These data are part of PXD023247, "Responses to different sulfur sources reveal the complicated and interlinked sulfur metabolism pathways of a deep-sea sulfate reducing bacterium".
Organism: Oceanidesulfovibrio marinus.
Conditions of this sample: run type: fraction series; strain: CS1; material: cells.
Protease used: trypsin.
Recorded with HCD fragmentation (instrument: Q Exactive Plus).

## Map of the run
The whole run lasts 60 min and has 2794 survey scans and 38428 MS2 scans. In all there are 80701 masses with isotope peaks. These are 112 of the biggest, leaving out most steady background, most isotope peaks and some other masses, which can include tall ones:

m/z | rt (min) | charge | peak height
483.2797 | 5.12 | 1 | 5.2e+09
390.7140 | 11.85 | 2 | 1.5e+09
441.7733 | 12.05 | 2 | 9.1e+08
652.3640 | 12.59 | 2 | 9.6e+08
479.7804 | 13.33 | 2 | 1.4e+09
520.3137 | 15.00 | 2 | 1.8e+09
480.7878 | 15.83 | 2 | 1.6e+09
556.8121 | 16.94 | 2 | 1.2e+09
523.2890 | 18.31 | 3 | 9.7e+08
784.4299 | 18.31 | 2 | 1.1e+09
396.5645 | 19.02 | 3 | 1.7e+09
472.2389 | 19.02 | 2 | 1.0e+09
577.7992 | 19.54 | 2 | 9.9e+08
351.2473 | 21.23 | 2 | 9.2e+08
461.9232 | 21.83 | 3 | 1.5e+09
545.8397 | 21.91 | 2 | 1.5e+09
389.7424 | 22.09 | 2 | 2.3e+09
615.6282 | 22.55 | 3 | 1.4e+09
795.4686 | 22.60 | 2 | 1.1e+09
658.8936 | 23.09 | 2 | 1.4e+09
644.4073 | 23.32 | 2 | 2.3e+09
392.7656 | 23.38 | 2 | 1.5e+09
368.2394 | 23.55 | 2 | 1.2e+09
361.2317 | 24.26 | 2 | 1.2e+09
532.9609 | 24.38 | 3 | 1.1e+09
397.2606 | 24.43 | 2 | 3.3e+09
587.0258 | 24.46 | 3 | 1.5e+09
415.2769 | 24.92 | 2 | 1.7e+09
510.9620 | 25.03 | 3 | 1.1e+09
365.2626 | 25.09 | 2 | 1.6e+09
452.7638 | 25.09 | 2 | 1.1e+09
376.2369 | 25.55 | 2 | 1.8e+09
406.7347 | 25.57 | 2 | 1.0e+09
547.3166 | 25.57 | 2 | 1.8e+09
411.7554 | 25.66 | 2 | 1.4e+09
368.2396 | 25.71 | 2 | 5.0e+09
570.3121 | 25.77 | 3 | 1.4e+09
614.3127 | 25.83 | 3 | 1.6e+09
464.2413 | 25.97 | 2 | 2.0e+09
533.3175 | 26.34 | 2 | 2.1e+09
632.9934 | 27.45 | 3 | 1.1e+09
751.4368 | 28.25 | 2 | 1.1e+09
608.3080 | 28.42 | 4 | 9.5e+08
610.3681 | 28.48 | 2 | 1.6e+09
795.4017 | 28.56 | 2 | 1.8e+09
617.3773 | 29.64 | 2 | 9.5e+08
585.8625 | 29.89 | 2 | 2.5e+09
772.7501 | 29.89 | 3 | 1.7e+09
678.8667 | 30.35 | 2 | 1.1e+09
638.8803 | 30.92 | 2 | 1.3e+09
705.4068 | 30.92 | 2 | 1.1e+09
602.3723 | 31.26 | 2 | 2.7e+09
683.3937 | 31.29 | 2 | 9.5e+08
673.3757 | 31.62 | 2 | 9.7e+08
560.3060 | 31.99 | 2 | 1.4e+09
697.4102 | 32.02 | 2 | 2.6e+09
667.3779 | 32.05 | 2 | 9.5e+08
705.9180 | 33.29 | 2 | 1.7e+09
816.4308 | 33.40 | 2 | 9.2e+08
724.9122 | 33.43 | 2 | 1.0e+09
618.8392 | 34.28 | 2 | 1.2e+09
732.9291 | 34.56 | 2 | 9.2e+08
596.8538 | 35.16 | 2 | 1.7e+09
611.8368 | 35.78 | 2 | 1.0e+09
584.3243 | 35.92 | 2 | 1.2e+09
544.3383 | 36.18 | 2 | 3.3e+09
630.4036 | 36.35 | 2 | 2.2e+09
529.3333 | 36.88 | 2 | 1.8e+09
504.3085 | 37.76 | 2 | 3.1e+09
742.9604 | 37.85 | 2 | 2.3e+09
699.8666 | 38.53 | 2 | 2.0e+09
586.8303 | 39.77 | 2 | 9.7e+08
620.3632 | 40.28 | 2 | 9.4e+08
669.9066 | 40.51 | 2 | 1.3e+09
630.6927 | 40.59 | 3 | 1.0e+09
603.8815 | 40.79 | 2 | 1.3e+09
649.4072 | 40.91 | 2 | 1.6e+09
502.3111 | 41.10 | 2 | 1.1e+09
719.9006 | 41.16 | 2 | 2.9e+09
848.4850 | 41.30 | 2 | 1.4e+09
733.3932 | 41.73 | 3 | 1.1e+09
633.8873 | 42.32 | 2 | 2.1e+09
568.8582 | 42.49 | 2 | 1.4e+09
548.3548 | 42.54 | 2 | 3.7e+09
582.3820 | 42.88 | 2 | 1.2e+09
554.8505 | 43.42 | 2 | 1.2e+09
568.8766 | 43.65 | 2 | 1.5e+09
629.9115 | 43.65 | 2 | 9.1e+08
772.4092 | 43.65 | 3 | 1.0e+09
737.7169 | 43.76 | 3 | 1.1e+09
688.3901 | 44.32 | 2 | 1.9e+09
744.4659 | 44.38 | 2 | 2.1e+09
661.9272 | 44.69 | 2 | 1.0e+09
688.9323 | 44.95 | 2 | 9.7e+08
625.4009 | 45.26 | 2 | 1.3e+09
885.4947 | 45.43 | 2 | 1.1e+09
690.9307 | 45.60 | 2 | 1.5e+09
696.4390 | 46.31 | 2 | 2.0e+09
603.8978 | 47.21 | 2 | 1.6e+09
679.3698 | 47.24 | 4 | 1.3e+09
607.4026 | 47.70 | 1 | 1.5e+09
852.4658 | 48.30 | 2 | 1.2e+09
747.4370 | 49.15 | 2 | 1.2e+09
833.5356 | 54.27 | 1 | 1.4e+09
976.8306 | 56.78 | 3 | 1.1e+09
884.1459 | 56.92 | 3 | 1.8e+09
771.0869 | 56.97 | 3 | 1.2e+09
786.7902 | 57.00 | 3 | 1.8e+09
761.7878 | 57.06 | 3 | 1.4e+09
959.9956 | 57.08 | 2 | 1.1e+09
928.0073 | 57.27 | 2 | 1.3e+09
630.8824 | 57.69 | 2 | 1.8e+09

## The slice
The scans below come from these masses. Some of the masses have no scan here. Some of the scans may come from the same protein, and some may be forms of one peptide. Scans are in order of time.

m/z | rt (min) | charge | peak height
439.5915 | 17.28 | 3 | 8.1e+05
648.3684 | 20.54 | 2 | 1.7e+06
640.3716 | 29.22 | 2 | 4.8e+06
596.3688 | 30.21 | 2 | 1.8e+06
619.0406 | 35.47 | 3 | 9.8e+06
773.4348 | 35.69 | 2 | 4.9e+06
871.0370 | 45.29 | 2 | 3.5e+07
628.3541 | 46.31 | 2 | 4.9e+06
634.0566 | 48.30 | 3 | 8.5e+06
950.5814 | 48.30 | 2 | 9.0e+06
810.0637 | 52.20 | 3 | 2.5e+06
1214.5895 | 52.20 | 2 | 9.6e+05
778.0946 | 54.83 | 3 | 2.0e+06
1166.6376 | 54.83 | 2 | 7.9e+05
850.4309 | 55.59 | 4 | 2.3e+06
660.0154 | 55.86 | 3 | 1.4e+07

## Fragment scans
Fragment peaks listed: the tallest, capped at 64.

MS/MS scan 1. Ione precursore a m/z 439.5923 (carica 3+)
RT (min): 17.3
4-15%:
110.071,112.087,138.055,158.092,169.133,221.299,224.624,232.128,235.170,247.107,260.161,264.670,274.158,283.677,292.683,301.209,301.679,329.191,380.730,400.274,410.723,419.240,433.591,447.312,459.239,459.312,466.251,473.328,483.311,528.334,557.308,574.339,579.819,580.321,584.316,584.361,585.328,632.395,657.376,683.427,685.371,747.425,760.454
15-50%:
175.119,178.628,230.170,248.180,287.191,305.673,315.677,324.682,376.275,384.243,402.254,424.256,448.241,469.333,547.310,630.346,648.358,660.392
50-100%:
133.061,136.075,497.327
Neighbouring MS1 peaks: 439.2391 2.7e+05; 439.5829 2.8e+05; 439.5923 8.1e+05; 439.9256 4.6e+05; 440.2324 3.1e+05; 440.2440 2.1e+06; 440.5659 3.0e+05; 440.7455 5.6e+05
Rank 1: unidentified

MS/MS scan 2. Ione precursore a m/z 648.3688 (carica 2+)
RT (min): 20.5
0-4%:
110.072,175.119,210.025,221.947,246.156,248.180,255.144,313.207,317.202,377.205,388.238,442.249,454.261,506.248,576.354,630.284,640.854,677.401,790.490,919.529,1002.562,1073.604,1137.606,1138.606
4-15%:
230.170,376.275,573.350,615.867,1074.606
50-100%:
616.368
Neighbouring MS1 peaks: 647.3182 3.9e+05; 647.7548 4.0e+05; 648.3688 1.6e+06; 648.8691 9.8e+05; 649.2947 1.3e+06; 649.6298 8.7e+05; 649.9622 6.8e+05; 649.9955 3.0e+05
Rank 1: [TMT6plex]-M[Oxidation]ELTAEK[TMT6plex] - 90%
Source protein: Molybdopterin-binding oxidoreductase (E8L03_16530, A0ABX6NL69)
Explained peaks: parent-CH4SO(2+) = 616.37 | intact tag = 230.17 | y1 = 376.28 | y5 = 790.49 | y3 = 576.35 | y6 = 919.53 | y4 = 677.40 | b2-CH4SO = 442.25 | b2 = 506.25 | b1 = 377.21

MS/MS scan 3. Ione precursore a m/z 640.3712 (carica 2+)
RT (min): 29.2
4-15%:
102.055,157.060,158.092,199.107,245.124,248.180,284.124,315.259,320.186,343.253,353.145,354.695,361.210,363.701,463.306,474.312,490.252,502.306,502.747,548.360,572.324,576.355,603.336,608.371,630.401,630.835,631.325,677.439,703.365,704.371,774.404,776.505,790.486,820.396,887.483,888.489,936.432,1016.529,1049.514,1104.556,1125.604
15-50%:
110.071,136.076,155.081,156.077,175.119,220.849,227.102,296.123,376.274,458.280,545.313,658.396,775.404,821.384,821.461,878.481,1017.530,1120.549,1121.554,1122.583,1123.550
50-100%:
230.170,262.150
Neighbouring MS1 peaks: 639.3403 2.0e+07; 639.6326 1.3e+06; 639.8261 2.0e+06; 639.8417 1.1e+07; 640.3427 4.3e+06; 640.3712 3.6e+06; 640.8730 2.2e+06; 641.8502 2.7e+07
Against scan 2, the neutral mass is about 16.00 Da lighter. Recurring here: scan 2's y1, y3 and y5. Moved by the same mass: that scan's b1 to 361.21, b2 to 490.25.
Rank 1: [TMT6plex]-MELTAEK[TMT6plex] - 90%
Source protein: Molybdopterin-binding oxidoreductase (E8L03_16530, A0ABX6NL69)
Explained peaks: intact tag = 230.17 | y1 = 376.27 | b2 = 490.25 | b3 = 603.34 | y3 = 576.36 | b1 = 361.21 | y5 = 790.49 | immonium E = 102.06
Further peaks fit a co-eluting peptide: [TMT6plex]-LDNMALESR/2 at m/z 639.34, with y1 = 175.12 | y2 = 262.15 | b2 = 458.28 | b3 = 572.32 | b4 = 703.37 | b5 = 774.40 | y7 = 820.40 | b6 = 887.48 | b7 = 1016.53

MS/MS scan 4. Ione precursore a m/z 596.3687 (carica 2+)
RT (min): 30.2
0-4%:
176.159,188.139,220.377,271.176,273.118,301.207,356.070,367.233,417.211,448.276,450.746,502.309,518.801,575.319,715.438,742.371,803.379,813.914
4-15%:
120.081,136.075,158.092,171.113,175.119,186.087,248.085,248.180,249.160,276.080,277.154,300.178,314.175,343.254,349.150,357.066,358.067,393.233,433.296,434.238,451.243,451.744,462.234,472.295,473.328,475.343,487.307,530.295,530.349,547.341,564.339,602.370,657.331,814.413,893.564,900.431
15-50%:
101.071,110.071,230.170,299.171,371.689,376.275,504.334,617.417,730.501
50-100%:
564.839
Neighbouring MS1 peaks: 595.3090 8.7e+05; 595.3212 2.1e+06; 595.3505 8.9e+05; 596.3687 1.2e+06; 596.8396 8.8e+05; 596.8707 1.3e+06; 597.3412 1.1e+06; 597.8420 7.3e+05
Rank 1: LGQYLIQK[TMT6plex] - 99%
Source protein: General secretion pathway protein GspE (DQK91_08705, A0A6P1ZHJ6)
Explained peaks: y2 = 504.33 | y1 = 376.28 | y3 = 617.42 | intact tag = 230.17 | b3 = 299.17 | immonium Q = 101.07 | y4 = 730.50 | y5 = 893.56 | b4 = 462.23 | internal GQY = 349.15 | immonium Y = 136.08 | y2-NH3 = 487.31 | a4 = 434.24 | b2 = 171.11 | b5 = 575.32 | a3 = 271.18

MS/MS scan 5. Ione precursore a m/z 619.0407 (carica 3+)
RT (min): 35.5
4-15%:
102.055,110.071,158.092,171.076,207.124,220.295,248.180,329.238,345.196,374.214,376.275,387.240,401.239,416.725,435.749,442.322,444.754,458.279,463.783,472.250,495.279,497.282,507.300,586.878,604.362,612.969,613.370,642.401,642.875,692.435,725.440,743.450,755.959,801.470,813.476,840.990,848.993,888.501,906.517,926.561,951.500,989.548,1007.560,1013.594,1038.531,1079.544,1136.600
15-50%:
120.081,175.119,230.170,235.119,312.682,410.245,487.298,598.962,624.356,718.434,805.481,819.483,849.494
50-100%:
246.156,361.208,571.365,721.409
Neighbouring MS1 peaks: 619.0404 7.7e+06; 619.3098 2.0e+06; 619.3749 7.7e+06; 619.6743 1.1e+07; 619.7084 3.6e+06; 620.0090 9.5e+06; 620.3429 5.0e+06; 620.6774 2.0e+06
Rank 1: [TMT6plex]-DLLATVSPK[TMT6plex]PEAR - 99%
Source protein: Molybdopterin-binding oxidoreductase (E8L03_16530, A0ABX6NL69)
Explained peaks: b3 = 571.37 | y2 = 246.16 | y1 = 175.12 | intact tag = 230.17 | b11(2+) = 805.48 | immonium E = 102.06 | b5 = 743.45 | b9(2+) = 692.44 | b4 = 642.40 | y6(2+) = 463.78 | b1 = 345.20 | b2 = 458.28 | y7(2+) = 507.30 | y4 = 472.25 | b5-H2O = 725.44 | y6 = 926.56 | y1-NH3 = 158.09 | y7 = 1013.59 | y12(2+) = 755.96 | y10(2+) = 642.88
Further peaks fit a co-eluting peptide: [TMT6plex]-VLEFTSTEPHIQAR/3 at m/z 619.68, with y3 = 374.21 | b2 = 442.32 | y4 = 487.30 | y5 = 624.36 | b4 = 718.43 | y6 = 721.41 | b5 = 819.48 | b6 = 906.52 | y8 = 951.50 | b7 = 1007.56 | y9 = 1038.53 | b8 = 1136.60

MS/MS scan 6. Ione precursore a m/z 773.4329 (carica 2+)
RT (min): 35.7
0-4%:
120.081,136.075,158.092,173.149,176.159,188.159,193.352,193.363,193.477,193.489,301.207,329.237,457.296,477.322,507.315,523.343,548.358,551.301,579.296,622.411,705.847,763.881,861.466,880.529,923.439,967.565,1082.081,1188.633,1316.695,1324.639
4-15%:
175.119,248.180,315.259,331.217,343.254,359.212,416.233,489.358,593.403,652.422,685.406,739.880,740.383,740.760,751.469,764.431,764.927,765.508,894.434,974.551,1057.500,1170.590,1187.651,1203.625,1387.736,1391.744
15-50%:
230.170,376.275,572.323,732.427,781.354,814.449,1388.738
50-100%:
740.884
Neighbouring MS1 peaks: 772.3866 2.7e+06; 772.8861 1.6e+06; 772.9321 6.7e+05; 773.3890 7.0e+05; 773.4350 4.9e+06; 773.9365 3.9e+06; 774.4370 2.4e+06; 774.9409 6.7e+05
Rank 1: [TMT6plex]-EGYSDIYLK[TMT6plex] - 99%
Source protein: Site-specific DNA-methyltransferase (E8L03_10895, A0ABX6NIG6)
Explained peaks: intact tag = 230.17 | y1 = 376.28 | b5 = 781.35 | parent-H2O(2+) iso1 = 764.93 | y4 = 765.51 | b1 = 359.21 | b2 = 416.23 | parent-H2O(2+) = 764.43 | y2 = 489.36 | y3 = 652.42 | b8 = 1170.59 | b7 = 1057.50 | b6 = 894.43 | y8 = 1187.65 | a1 = 331.22 | b3 = 579.30 | y6 = 967.57 | immonium Y = 136.08 | a3 = 551.30 | y5 = 880.53

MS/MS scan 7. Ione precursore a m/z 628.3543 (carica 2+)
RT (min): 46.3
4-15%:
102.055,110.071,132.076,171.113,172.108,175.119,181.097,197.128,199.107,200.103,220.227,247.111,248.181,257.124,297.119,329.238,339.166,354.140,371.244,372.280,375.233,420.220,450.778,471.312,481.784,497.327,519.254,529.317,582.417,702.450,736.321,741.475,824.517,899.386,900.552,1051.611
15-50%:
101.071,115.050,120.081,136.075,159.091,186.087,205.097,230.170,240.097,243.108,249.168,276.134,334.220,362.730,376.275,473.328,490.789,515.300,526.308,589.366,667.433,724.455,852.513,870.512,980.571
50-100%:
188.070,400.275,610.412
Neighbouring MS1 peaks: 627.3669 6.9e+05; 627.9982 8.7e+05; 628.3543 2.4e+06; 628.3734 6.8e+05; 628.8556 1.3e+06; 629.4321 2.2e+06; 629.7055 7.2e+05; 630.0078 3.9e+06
Rank 1: [TMT6plex]-GLPIGGQQAW - 99%
Source protein: HEPN domain-containing protein (DQK91_14955, A0A6P1ZI50)
Explained peaks: b4 = 610.41 | b2 = 400.28 | y1 = 205.10 | b5 = 667.43 | internal GGQ = 243.11 | intact tag = 230.17 | b7 = 852.51 | immonium Q = 101.07 | b6 = 724.46 | y2 = 276.13 | immonium W = 159.09 | b8 = 980.57 | a4 = 582.42 | a2 = 372.28 | b3 = 497.33 | a7 = 824.52 | b9 = 1051.61

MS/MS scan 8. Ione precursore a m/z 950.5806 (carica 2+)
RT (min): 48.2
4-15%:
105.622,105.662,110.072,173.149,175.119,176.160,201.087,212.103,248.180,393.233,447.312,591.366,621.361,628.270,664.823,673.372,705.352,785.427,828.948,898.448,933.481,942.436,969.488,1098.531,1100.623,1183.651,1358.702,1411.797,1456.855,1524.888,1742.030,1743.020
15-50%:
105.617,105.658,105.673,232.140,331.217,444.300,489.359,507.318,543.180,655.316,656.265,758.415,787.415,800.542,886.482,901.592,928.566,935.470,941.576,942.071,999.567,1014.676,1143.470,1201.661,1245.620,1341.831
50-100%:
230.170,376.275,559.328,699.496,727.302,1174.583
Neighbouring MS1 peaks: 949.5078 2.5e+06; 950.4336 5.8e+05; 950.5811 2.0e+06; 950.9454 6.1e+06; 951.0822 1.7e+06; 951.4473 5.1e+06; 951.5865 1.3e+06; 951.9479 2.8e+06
Rank 1: [TMT6plex]-TIDGGNVLTTPILK[TMT6plex] - 99%
Source protein: Site-specific DNA-methyltransferase (E8L03_10895, A0ABX6NIG6)
Explained peaks: b3 = 559.33 | intact tag = 230.17 | y1 = 376.28 | y4 = 699.50 | parent-NH3(2+) = 942.07 | y2 = 489.36 | y11 = 1341.83 | b7 = 886.48 | b1 = 331.22 | y6 = 901.59 | b8 = 999.57 | y5 = 800.54 | parent-H2O(2+) = 941.58 | b2 = 444.30 | b10 = 1201.66 | y7 = 1014.68 | b6 = 787.42 | b10-H2O = 1183.65 | b9 = 1100.62 | y12 = 1456.86 | b12 = 1411.80 | b5 = 673.37 | b13 = 1524.89
Further peaks fit a co-eluting peptide: [TMT6plex]-YSGDFVAEQTVTTVALPSEDMK[TMT6plex]/3 at m/z 949.49, with y2 = 507.32 | b6 = 898.45 | y6 = 935.47 | b7 = 969.49 | b8 = 1098.53

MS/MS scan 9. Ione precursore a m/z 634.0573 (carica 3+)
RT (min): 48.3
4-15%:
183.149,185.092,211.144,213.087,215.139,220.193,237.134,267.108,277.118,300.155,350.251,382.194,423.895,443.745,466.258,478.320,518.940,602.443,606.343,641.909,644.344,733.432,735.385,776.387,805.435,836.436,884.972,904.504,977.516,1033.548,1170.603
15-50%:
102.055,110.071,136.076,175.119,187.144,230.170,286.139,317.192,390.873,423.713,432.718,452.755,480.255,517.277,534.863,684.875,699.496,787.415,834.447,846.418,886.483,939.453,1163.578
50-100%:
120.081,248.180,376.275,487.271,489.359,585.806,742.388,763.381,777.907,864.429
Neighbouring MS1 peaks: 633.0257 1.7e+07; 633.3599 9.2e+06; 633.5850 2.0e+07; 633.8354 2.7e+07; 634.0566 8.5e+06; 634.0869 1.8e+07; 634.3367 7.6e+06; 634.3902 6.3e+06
Same neutral mass as scan 8, in a different charge state and at about the same time. Recurring here: scan 8's b6, b7, y1, y2 and y4.
Rank 1: [TMT6plex]-TIDGGNVLTTPILK[TMT6plex] - 90%
Source protein: Site-specific DNA-methyltransferase (E8L03_10895, A0ABX6NIG6)
Explained peaks: y2 = 489.36 | y1 = 376.28 | y4 = 699.50 | b6 = 787.42 | intact tag = 230.17 | b7 = 886.48 | y3 = 602.44 | y4(2+) = 350.25

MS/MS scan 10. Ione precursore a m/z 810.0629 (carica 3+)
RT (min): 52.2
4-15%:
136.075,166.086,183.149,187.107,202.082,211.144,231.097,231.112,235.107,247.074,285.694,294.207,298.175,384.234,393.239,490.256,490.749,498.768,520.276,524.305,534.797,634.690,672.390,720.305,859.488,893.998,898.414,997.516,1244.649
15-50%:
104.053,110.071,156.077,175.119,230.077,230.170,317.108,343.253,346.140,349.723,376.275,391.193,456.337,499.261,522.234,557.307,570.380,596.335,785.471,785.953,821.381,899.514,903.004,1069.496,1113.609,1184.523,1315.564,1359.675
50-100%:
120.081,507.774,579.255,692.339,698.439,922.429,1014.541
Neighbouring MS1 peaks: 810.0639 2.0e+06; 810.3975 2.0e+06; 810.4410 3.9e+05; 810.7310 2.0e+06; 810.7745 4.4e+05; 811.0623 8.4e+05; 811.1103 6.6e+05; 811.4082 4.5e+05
Rank 1: [TMT6plex]-LLNQSNDVMDFTELGMSER - 99%
Source protein: General secretion pathway protein GspE (DQK91_08705, A0A6P1ZHJ6)
Explained peaks: b7 = 1014.54 | y5 = 579.26 | immonium F = 120.08 | b4 = 698.44 | y6 = 692.34 | y8 = 922.43 | y11 = 1315.56 | b2 = 456.34 | y1 = 175.12 | b3 = 570.38 | y10 = 1184.52 | b8 = 1113.61 | y9 = 1069.50 | y7 = 821.38 | y3 = 391.19 | b1 = 343.25 | internal SND = 317.11 | b5 = 785.47 | immonium M = 104.05 | y4 = 522.23 | internal DVM = 346.14 | internal ND = 230.08 | b10 = 1359.68 | intact tag = 230.17 | b6 = 899.51 | internal MD = 247.07 | internal TE = 231.10 | b9 = 1244.65 | internal SN = 202.08 | b7-NH3 = 997.52

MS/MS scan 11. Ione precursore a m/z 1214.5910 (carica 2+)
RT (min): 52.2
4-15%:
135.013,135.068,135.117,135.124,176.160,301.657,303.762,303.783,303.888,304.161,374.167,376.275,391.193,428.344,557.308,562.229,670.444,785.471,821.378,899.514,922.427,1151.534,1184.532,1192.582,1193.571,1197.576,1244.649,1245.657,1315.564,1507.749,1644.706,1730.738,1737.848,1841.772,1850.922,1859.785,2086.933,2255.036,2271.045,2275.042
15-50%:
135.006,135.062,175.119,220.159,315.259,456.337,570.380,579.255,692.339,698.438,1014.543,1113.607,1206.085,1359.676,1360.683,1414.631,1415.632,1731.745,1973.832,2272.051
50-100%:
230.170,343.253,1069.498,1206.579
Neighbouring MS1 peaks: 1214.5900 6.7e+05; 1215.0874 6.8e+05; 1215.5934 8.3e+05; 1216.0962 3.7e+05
The same neutral mass as scan 10, at another charge and at about the same time. Shared peaks include scan 10's y3, y5, y6, y7, y8, y9, y10 and y11.
Rank 1: [TMT6plex]-LLNQSNDVMDFTELGMSER - 99%
Source protein: General secretion pathway protein GspE (DQK91_08705, A0A6P1ZHJ6)
Explained peaks: b1 = 343.25 | intact tag = 230.17 | y9 = 1069.50 | y1 = 175.12 | b2 = 456.34 | b7 = 1014.54 | b10 iso1 = 1360.68 | y6 = 692.34 | a1 = 315.26 | b3 = 570.38 | y12 iso1 = 1415.63 | b10 = 1359.68 | y5 = 579.26 | b4 = 698.44 | b8 = 1113.61 | y12 = 1414.63 | y3 = 391.19 | y11 = 1315.56 | b5 = 785.47 | a4 = 670.44 | y3-NH3 = 374.17 | y10 = 1184.53 | b6 = 899.51 | y8 = 922.43 | a2 = 428.34 | b9 = 1244.65 | y16-NH3 = 1841.77 | y15 = 1730.74 | y2 = 304.16 | y7 = 821.38 | y5-NH3 = 562.23

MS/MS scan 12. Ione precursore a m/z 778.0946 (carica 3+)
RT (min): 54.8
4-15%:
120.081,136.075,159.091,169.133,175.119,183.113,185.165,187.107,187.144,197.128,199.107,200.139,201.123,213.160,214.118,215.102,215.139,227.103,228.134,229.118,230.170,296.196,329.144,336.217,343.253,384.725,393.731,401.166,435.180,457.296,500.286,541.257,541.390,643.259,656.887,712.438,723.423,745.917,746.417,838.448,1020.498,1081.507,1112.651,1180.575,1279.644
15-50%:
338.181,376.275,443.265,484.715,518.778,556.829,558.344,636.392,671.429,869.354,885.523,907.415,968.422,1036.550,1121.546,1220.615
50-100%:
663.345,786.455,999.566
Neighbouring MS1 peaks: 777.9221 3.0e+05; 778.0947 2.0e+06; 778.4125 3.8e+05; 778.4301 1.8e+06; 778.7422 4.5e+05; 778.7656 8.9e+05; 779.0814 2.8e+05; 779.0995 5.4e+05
Rank 1: [TMT6plex]-LNTIDVNIVTLEDPVEYR - 99%
Source protein: General secretion pathway protein GspE (DQK91_08705, A0A6P1ZHJ6)
Explained peaks: y5 = 663.35 | b7 = 999.57 | b5 = 786.46 | y9 = 1121.55 | b6 = 885.52 | y7 = 907.42 | y2 = 338.18 | b4 = 671.43 | y10 = 1220.62 | b3 = 558.34 | y1 = 175.12 | b8 = 1112.65 | y8 = 1020.50 | internal VN = 214.12 | internal TI-CO = 187.14 | intact tag = 230.17 | internal DVN = 329.14 | internal TI = 215.14 | internal DV = 215.10 | internal VT = 201.12 | immonium Y = 136.08 | internal NI-CO = 200.14 | internal NI = 228.13 | internal DV-CO = 187.11 | internal PV-CO = 169.13 | internal PV = 197.13 | internal VT-H2O = 183.11 | b1 = 343.25 | internal IV = 213.16 | internal IV-CO = 185.17 | internal ID = 229.12 | b2 = 457.30

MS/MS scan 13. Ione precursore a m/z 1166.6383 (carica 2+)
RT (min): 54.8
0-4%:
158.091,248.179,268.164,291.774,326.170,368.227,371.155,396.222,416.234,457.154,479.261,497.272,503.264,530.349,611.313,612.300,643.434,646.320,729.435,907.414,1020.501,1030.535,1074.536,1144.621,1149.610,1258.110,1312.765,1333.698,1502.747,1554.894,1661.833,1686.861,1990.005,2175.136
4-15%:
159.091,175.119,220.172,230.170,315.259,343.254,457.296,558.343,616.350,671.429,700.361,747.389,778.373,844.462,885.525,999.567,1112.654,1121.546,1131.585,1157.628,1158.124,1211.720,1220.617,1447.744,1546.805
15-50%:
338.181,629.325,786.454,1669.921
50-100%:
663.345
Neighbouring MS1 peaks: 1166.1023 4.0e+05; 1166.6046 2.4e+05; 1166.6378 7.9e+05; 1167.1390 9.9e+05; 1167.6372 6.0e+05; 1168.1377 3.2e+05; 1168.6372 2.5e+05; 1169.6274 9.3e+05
Same neutral mass as scan 12, at another charge and at about the same time. Shared peaks include scan 12's b8, y1, y2, y5, y7, y8, y9 and y10.
Rank 1: [TMT6plex]-LNTIDVNIVTLEDPVEYR - 99%
Source protein: General secretion pathway protein GspE (DQK91_08705, A0A6P1ZHJ6)
Explained peaks: y5 = 663.35 | b5 = 786.45 | y2 = 338.18 | b13 = 1669.92 | intact tag = 230.17 | b1 = 343.25 | y1 = 175.12 | b3 = 558.34 | parent-NH3(2+) = 1158.12 | b9 = 1211.72 | b4 = 671.43 | b7 = 999.57 | b6 = 885.53 | b8 = 1112.65 | y13 = 1546.81 | b2 = 457.30 | y6 = 778.37 | a1 = 315.26 | y9 = 1121.55 | y12 = 1447.74 | parent-H2O(2+) = 1157.63 | y10 = 1220.62 | y14 = 1661.83 | y5-NH3 = 646.32 | a4 = 643.43 | b12 = 1554.89 | y17 = 1990.01 | y11 = 1333.70 | a3 = 530.35 | y8 = 1020.50 | internal PVE = 326.17 | y7 = 907.41 | b10 = 1312.77 | y1-NH3 = 158.09

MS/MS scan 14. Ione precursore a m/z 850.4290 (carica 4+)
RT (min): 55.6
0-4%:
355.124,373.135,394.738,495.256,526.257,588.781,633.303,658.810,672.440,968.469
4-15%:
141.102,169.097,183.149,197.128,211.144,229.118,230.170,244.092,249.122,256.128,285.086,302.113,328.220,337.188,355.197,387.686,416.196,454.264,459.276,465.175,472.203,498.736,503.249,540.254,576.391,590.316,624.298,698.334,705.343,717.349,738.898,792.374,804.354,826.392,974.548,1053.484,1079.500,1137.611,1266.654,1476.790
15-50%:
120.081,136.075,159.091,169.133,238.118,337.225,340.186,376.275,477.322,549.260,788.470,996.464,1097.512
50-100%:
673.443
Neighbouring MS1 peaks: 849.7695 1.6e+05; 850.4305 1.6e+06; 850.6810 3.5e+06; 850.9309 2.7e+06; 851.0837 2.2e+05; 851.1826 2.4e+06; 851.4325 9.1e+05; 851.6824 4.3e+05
Rank 1: unidentified

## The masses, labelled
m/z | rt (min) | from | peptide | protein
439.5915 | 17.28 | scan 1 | unknown | -
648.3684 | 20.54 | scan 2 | [TMT6plex]-M[Oxidation]ELTAEK[TMT6plex] | Molybdopterin-binding oxidoreductase (A0ABX6NL69)
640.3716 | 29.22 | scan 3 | [TMT6plex]-MELTAEK[TMT6plex] | Molybdopterin-binding oxidoreductase (A0ABX6NL69)
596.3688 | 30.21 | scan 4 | LGQYLIQK[TMT6plex] | General secretion pathway protein GspE (A0A6P1ZHJ6)
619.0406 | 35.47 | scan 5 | [TMT6plex]-DLLATVSPK[TMT6plex]PEAR | Molybdopterin-binding oxidoreductase (A0ABX6NL69)
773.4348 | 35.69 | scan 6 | [TMT6plex]-EGYSDIYLK[TMT6plex] | Site-specific DNA-methyltransferase (A0ABX6NIG6)
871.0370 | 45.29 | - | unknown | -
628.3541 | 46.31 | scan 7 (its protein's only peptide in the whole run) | [TMT6plex]-GLPIGGQQAW | HEPN domain-containing protein (A0A6P1ZI50) (rests on one peptide)
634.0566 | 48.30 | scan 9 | [TMT6plex]-TIDGGNVLTTPILK[TMT6plex] | Site-specific DNA-methyltransferase (A0ABX6NIG6)
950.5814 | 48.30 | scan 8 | [TMT6plex]-TIDGGNVLTTPILK[TMT6plex] | Site-specific DNA-methyltransferase (A0ABX6NIG6)
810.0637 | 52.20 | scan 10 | [TMT6plex]-LLNQSNDVMDFTELGMSER | General secretion pathway protein GspE (A0A6P1ZHJ6)
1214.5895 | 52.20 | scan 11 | [TMT6plex]-LLNQSNDVMDFTELGMSER | General secretion pathway protein GspE (A0A6P1ZHJ6)
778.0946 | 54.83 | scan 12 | [TMT6plex]-LNTIDVNIVTLEDPVEYR | General secretion pathway protein GspE (A0A6P1ZHJ6)
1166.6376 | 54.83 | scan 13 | [TMT6plex]-LNTIDVNIVTLEDPVEYR | General secretion pathway protein GspE (A0A6P1ZHJ6)
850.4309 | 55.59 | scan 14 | unknown | -
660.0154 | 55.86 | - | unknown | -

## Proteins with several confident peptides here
- Scans 2, 3 and 5: 2 peptides of Molybdopterin-binding oxidoreductase (E8L03_16530, A0ABX6NL69). These scans cover residues 116-128 and 202-208 of its 239 residues.
- Scans 4, 10, 11, 12 and 13: 3 peptides of General secretion pathway protein GspE (DQK91_08705, A0A6P1ZHJ6). These scans cover residues 62-69, 309-327 and 364-381 of its 588 residues.
- Scans 6, 8 and 9: 2 peptides of Site-specific DNA-methyltransferase (E8L03_10895, A0ABX6NIG6). These scans cover residues 279-287 and 484-497 of its 537 residues.